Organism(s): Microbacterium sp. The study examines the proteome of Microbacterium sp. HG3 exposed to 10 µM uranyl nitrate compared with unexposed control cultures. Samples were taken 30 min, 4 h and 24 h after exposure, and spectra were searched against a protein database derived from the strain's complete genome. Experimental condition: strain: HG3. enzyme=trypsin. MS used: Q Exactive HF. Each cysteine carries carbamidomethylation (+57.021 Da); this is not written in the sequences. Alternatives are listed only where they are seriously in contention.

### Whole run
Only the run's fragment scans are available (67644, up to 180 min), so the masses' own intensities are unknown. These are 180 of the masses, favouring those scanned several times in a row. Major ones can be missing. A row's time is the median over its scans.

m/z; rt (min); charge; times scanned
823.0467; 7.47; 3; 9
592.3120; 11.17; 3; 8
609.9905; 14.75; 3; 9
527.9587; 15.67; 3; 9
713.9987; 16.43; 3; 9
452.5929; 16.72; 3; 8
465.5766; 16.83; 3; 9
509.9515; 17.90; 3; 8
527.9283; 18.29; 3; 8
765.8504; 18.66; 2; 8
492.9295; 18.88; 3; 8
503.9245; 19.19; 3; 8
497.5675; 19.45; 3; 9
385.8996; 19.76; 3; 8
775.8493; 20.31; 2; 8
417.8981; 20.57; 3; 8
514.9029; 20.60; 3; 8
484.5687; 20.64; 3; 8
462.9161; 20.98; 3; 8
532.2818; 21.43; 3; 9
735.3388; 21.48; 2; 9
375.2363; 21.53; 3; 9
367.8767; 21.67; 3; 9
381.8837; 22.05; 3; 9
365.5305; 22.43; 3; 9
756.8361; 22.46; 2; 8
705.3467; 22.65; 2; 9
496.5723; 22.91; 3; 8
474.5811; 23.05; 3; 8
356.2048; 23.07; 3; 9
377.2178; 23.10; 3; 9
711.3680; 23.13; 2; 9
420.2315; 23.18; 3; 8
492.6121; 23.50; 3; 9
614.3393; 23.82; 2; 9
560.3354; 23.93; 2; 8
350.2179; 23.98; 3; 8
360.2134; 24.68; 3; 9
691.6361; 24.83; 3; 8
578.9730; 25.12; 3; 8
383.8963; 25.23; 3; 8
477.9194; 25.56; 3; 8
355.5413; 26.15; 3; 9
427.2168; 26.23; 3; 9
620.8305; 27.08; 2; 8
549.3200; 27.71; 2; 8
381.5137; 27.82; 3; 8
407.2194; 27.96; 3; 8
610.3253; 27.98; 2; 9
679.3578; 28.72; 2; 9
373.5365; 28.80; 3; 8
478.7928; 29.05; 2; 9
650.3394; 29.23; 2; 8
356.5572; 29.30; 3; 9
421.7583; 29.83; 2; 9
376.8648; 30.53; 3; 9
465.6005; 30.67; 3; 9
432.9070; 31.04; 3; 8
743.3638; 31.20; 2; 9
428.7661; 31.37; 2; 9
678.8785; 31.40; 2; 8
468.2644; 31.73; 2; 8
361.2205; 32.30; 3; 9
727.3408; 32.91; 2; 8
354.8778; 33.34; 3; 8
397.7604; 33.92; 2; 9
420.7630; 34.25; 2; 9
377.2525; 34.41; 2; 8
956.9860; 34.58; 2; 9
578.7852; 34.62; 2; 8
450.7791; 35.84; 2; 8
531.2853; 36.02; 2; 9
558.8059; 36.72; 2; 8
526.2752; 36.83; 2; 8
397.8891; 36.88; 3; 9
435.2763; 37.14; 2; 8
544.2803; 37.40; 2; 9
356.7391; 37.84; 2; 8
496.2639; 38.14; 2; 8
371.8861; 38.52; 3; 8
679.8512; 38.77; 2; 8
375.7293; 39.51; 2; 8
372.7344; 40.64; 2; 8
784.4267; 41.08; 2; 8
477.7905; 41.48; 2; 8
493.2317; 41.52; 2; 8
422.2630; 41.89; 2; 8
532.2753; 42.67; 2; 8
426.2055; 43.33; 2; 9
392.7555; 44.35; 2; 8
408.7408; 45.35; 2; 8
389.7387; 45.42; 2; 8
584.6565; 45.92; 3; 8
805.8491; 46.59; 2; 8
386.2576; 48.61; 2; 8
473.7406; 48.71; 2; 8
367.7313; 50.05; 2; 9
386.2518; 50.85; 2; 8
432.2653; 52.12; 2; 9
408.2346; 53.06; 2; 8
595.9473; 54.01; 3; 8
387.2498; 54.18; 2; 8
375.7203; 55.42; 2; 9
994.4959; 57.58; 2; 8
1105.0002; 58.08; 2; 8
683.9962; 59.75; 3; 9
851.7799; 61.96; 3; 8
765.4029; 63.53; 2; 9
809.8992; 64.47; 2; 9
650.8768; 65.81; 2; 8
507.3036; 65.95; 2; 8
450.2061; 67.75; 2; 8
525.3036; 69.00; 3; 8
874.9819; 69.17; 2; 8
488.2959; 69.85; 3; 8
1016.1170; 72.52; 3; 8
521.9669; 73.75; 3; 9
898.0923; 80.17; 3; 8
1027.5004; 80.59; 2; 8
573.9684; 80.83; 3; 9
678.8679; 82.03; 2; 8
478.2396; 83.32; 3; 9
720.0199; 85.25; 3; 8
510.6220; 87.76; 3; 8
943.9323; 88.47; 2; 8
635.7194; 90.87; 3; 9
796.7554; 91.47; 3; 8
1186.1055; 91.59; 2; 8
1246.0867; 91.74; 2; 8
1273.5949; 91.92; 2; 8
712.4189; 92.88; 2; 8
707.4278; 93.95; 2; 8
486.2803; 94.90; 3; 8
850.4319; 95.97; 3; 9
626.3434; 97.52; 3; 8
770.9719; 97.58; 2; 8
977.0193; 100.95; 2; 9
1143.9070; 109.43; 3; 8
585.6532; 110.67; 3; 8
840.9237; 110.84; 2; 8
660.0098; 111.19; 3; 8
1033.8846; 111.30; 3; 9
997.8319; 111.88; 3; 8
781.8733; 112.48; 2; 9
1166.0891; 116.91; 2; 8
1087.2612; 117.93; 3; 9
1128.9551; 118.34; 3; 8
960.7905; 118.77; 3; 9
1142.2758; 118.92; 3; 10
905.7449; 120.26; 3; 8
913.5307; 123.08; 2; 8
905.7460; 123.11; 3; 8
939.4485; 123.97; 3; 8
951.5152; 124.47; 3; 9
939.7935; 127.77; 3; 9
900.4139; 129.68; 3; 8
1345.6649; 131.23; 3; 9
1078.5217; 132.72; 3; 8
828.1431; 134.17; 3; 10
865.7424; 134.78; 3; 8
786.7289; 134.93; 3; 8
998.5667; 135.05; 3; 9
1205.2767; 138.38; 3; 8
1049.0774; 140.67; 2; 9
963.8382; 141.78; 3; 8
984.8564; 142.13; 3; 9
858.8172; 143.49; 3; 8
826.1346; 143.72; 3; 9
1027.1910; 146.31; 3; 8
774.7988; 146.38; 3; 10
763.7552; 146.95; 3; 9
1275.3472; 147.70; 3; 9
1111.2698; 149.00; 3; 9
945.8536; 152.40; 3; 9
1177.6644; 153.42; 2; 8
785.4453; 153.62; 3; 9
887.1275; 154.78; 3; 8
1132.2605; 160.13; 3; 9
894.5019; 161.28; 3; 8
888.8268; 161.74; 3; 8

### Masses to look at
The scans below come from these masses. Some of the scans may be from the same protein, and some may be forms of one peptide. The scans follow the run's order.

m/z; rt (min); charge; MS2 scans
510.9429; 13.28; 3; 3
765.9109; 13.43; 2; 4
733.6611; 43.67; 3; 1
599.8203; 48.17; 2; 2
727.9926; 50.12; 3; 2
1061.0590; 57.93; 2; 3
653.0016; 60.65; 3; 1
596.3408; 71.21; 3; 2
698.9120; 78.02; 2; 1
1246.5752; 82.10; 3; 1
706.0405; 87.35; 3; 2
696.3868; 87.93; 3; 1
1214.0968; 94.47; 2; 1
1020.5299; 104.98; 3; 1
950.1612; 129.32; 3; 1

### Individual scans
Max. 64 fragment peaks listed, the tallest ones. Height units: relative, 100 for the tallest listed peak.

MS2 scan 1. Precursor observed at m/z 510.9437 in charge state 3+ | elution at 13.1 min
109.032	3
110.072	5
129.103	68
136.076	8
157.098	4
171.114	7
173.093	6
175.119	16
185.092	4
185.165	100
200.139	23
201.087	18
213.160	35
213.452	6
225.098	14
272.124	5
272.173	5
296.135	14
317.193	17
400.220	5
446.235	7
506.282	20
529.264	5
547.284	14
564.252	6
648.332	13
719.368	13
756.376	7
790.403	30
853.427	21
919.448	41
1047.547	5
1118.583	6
Candidates:
1. IVAEAKEAATTEAAR	99%
Assignments: 171.114 -> internal-VA, 173.093 -> internal-AT, 175.119 -> y1, 185.165 -> a2, 200.139 -> internal-AK, 201.087 -> internal-AE, 213.160 -> b2, 272.124 -> internal-AEA, 317.193 -> y3, 400.220 -> internal-AEAK, 446.235 -> y4, 547.284 -> y5, 648.332 -> y6, 719.368 -> y7, 790.403 -> y8, 919.448 -> y9, 1047.547 -> y10, 1118.583 -> y11
Looks chimeric with: SHAPNGIPSYPHPR (3+, m/z 510.59): 225.098 -> b2, 272.173 -> y2, 296.135 -> b3, 506.282 -> y4, 564.252 -> b6, 756.376 -> y6, 853.427 -> y7

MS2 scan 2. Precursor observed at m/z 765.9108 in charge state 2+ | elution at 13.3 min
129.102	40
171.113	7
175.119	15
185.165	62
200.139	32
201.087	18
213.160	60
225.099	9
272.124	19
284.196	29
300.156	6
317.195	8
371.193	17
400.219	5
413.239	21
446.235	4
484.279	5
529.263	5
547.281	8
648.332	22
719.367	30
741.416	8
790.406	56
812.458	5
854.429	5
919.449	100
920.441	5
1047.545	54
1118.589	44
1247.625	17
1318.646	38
The same neutral mass as scan 1, in a different charge state and at about the same time. Shared peaks include scan 1's y4, y5, y6, y7, y8, y9, y10 and y11.
Candidates:
1. IVAEAKEAATTEAAR	99%
Assignments: 171.113 -> internal-VA, 175.119 -> y1, 185.165 -> a2, 200.139 -> internal-AK, 201.087 -> internal-AE, 213.160 -> b2, 272.124 -> internal-AEA, 284.196 -> b3, 300.156 -> internal-VAE, 317.195 -> y3, 371.193 -> internal-VAEA, 400.219 -> internal-AEAK, 413.239 -> b4, 446.235 -> y4, 484.279 -> b5, 547.281 -> y5, 648.332 -> y6, 719.367 -> y7, 741.416 -> b7, 790.406 -> y8, 812.458 -> b8, 919.449 -> y9, 1047.545 -> y10, 1118.589 -> y11, 1247.625 -> y12, 1318.646 -> y13

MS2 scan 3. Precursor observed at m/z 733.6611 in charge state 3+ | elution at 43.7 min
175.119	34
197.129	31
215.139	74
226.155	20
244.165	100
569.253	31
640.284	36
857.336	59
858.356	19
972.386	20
Candidates:
1. ELVM[Oxidation]IHCSQLNGCAYCAR as its M+1 isotope	55%
From: Carboxymuconolactone decarboxylase family protein (PWF71_10350, A0AAJ5SM16, Microbacterium maritypicum), if the peptide is right
Assignments: 175.119 -> y1, 215.139 -> a2, 569.253 -> y4, 640.284 -> y5, 857.336 -> y7

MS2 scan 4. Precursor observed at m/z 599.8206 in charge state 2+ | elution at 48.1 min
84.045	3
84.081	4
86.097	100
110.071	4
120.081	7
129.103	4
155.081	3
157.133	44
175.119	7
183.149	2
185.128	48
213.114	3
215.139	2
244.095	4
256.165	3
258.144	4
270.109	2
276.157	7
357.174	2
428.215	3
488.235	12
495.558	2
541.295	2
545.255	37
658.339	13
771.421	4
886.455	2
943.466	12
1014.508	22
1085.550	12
Candidates:
1. IAAGDLLGPDEK	99%
From: Malate dehydrogenase (NMQ05_02640, A0ACD4B7D2, Microbacterium maritypicum)
Assignments: 84.045 -> imm E-H2O, 84.081 -> imm K-NH3, 86.097 -> imm L/I, 129.103 -> y1-H2O, 155.081 -> internal-GP, 157.133 -> a2, 185.128 -> b2, 244.095 -> internal-AGD, 256.165 -> b3, 258.144 -> y2-H2O, 270.109 -> internal-GPD, 276.157 -> y2, 357.174 -> internal-AGDL, 428.215 -> b5, 488.235 -> y4, 541.295 -> b6, 545.255 -> y5, 658.339 -> y6, 771.421 -> y7, 886.455 -> y8, 943.466 -> y9, 1014.508 -> y10, 1085.550 -> y11

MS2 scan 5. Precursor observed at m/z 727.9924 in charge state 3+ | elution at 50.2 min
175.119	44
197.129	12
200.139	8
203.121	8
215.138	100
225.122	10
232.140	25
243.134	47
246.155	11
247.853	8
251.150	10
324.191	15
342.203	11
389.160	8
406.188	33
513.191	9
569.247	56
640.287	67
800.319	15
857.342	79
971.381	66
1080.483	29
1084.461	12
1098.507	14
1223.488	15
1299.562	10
Candidates:
1. ELVMIHCSQLNGCAYCAR	99%
From: Carboxymuconolactone decarboxylase family protein (PWF71_10350, A0AAJ5SM16, Microbacterium maritypicum)
Assignments: 175.119 -> y1, 215.138 -> a2, 225.122 -> b2-H2O, 243.134 -> b2, 246.155 -> y2, 251.150 -> internal-IH, 324.191 -> b3-H2O, 342.203 -> b3, 389.160 -> y3-NH3, 406.188 -> y3, 513.191 -> internal-HCSQ, 569.247 -> y4, 640.287 -> y5, 800.319 -> y6, 857.342 -> y7, 971.381 -> y8, 1080.483 -> b9-H2O, 1084.461 -> y9, 1098.507 -> b9, 1299.562 -> y11

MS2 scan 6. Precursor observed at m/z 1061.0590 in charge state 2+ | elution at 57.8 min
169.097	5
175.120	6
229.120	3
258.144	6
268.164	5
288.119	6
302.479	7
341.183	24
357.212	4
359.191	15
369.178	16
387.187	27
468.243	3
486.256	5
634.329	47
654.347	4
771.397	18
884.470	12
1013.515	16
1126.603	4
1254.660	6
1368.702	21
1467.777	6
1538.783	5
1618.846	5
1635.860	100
Candidates:
1. ETGVVPAVNQIELHPAYQR	99%
Assignments: 169.097 -> internal-PA, 175.120 -> y1, 258.144 -> internal-TGV, 268.164 -> internal-VPA, 288.119 -> b3, 357.212 -> internal-TGVV, 359.191 -> a4, 369.178 -> b4-H2O, 387.187 -> b4, 468.243 -> b5-H2O, 486.256 -> b5, 634.329 -> y5, 654.347 -> b7, 771.397 -> y6, 884.470 -> y7, 1013.515 -> y8, 1126.603 -> y9, 1254.660 -> y10, 1368.702 -> y11, 1467.777 -> y12, 1618.846 -> y14-NH3, 1635.860 -> y14

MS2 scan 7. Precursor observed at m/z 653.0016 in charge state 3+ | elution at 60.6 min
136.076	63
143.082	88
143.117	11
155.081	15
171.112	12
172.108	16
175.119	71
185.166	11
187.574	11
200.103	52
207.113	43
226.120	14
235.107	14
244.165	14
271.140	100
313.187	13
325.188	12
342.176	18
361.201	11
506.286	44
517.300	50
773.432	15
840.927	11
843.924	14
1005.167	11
Candidates:
1. AAQAAVAAQLETAEDRWR	90%
Assignments: 143.082 -> b2, 143.117 -> internal-AV-CO, 171.112 -> internal-AV, 172.108 -> internal-AQ-CO, 175.119 -> y1, 200.103 -> internal-AQ, 271.140 -> b3, 313.187 -> internal-AQL, 342.176 -> b4, 361.201 -> y2, 517.300 -> y3, 843.924 -> y15²⁺

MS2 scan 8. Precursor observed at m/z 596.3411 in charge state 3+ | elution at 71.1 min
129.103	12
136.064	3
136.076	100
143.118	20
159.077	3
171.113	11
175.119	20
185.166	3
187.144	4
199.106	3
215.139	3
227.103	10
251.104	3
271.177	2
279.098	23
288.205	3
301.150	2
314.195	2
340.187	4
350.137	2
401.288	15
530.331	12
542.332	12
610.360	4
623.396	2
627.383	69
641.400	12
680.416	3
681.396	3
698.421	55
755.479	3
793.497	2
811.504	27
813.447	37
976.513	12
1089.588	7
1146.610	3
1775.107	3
Candidates:
1. APM[Oxidation]AFWKKIAWPVLI	55%
From: Probable peptidoglycan glycosyltransferase FtsW (RSA3_08890, A0A147F7Q6, Microbacterium testaceum), if the peptide is right
Assignments: 627.383 -> y5, 698.421 -> y6, 811.504 -> y7, 1089.588 -> b9

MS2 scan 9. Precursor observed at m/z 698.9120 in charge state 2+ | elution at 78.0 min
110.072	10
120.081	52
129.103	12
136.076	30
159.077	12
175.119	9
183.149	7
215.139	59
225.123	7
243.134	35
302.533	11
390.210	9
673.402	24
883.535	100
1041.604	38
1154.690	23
Candidates:
1. EILGTPIAVIGASR	90%
From: Hydroxyacid dehydrogenase (PWF71_00850, A0AAJ6ANL4, Microbacterium maritypicum)
Assignments: 159.077 -> internal-GT, 175.119 -> y1, 215.139 -> a2, 225.123 -> b2-H2O, 243.134 -> b2, 390.210 -> y4, 673.402 -> y7, 883.535 -> y9, 1041.604 -> y11, 1154.690 -> y12

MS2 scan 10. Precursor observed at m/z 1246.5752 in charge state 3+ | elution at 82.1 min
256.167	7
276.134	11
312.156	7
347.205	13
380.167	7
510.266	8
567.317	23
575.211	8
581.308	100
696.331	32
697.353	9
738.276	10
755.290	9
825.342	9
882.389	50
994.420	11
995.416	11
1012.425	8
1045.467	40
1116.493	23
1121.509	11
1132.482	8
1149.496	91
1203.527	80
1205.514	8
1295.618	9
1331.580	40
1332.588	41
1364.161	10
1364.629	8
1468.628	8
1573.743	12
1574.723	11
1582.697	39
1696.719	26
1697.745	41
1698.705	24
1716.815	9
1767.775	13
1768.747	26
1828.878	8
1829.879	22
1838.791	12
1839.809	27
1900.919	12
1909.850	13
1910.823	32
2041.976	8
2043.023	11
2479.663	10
Candidates:
1. GFASDNYSGIHPDVLAAIAAANGGHQSAYGEDAYTAR	99%
Assignments: 256.167 -> internal-LAA, 276.134 -> b3, 312.156 -> internal-PDV, 347.205 -> y3, 380.167 -> internal-GGHQ, 510.266 -> y4, 567.317 -> internal-PDVLAA, 575.211 -> b6-NH3, 581.308 -> y5, 696.331 -> y6, 738.276 -> b7-NH3, 755.290 -> b7, 882.389 -> y8, 994.420 -> b10-H2O, 995.416 -> b10-NH3, 1012.425 -> b10, 1045.467 -> y9, 1116.493 -> y10, 1132.482 -> b11-NH3, 1149.496 -> b11, 1203.527 -> y11, 1331.580 -> y12, 1332.588 -> y12 13C, 1468.628 -> y13, 1573.743 -> b15, 1582.697 -> y15, 1696.719 -> y16, 1767.775 -> y17, 1828.878 -> b18, 1838.791 -> y18, 1909.850 -> y19, 2041.976 -> b21

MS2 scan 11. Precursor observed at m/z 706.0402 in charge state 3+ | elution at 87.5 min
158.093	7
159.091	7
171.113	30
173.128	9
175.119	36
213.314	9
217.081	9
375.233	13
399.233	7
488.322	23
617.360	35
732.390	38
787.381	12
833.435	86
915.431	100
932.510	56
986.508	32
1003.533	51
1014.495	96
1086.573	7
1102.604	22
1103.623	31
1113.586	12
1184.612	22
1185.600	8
Candidates:
1. RLEWSDAGVVAVTDELTVR	99%
Assignments: 158.093 -> y1-NH3, 159.091 -> imm W, 171.113 -> internal-VA, 175.119 -> y1, 217.081 -> internal-TD, 375.233 -> y3, 399.233 -> b3, 488.322 -> y4, 617.360 -> y5, 732.390 -> y6, 787.381 -> b6, 833.435 -> y7, 915.431 -> b8, 932.510 -> y8, 986.508 -> y9-NH3, 1003.533 -> y9, 1014.495 -> b9, 1102.604 -> y10, 1113.586 -> b10, 1184.612 -> b11

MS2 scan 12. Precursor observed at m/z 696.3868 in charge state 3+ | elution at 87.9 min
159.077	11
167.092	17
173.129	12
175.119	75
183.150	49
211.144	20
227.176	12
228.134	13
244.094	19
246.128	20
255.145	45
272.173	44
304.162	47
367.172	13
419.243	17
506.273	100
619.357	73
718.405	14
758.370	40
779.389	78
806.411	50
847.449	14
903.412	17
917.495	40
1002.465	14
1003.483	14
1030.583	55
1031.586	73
Candidates: no peptide assigned

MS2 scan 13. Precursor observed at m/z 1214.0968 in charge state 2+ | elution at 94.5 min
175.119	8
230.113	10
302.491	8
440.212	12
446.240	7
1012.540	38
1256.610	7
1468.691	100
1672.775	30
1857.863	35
Candidates:
1. TGAINLGQGFPDEDGPAEVLEAAR	90%
From: Aminotransferase (MLI01_17240, A0A4Y4B7R7, Microbacterium maritypicum)
Assignments: 175.119 -> y1, 230.113 -> b3, 440.212 -> b5-NH3, 446.240 -> y4, 1012.540 -> y10, 1256.610 -> y12, 1468.691 -> y14, 1672.775 -> y16, 1857.863 -> y18

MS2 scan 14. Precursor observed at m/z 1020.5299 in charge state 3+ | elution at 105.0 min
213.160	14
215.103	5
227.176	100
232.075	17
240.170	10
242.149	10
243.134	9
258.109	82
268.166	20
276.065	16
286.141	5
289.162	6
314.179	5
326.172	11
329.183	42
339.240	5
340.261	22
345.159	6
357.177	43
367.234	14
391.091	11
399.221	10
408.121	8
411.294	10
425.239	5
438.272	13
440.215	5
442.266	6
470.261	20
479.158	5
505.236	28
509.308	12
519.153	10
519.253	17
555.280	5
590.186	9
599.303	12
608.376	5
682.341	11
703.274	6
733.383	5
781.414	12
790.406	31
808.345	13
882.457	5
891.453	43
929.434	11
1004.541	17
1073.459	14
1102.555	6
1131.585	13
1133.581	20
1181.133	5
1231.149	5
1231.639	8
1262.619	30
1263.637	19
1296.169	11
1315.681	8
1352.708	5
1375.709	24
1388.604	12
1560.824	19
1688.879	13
Candidates:
1. AADVLETVTGTVDVQGKIEEITGTINTER	99%
Assignments: 213.160 -> internal-VL, 215.103 -> internal-DV, 243.134 -> internal-LE, 258.109 -> b3, 286.141 -> internal-ADV, 329.183 -> a4, 357.177 -> b4, 399.221 -> internal-ADVL, 442.266 -> a5, 470.261 -> b5, 519.253 -> y4, 599.303 -> b6, 682.341 -> b7-H2O, 733.383 -> y6, 781.414 -> b8-H2O, 790.406 -> y7, 882.457 -> b9-H2O, 891.453 -> y8, 1004.541 -> y9, 1133.581 -> y10, 1231.149 -> y23²⁺, 1262.619 -> y11, 1375.709 -> y12, 1560.824 -> y14, 1688.879 -> y15

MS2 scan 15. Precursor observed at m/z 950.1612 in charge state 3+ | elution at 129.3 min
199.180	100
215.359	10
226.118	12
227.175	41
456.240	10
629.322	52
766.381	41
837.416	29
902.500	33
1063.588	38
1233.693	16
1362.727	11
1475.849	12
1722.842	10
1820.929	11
Candidates:
1. IINDPQTFVDETLEGILLAHPDELR	90%
Assignments: 199.180 -> a2, 226.118 -> internal-PQ, 227.175 -> b2, 456.240 -> b4, 629.322 -> y5, 766.381 -> y6, 837.416 -> y7, 1063.588 -> y9, 1233.693 -> y11, 1362.727 -> y12, 1820.929 -> y16

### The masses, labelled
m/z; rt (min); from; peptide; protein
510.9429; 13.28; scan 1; IVAEAKEAATTEAAR; -
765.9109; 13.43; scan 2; IVAEAKEAATTEAAR; -
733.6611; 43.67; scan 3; ELVM[Oxidation]IHCSQLNGCAYCAR as its M+1 isotope (uncertain); Carboxymuconolactone decarboxylase family protein (A0AAJ5SM16), if the peptide is right
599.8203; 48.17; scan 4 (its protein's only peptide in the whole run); IAAGDLLGPDEK; Malate dehydrogenase (A0ACD4B7D2) (rests on one peptide)
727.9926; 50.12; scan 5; ELVMIHCSQLNGCAYCAR; Carboxymuconolactone decarboxylase family protein (A0AAJ5SM16)
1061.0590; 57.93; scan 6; ETGVVPAVNQIELHPAYQR; -
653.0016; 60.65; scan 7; AAQAAVAAQLETAEDRWR; -
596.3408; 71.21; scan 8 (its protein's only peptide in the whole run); APM[Oxidation]AFWKKIAWPVLI (uncertain); Probable peptidoglycan glycosyltransferase FtsW (A0A147F7Q6), if the peptide is right (rests on one peptide)
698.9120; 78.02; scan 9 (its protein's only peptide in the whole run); EILGTPIAVIGASR; Hydroxyacid dehydrogenase (A0AAJ6ANL4) (rests on one peptide)
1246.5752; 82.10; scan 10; GFASDNYSGIHPDVLAAIAAANGGHQSAYGEDAYTAR; -
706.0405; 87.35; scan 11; RLEWSDAGVVAVTDELTVR; -
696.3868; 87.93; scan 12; unknown; -
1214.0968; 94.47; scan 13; TGAINLGQGFPDEDGPAEVLEAAR; Aminotransferase (A0A4Y4B7R7)
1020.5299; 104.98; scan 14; AADVLETVTGTVDVQGKIEEITGTINTER; -
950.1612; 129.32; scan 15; IINDPQTFVDETLEGILLAHPDELR; -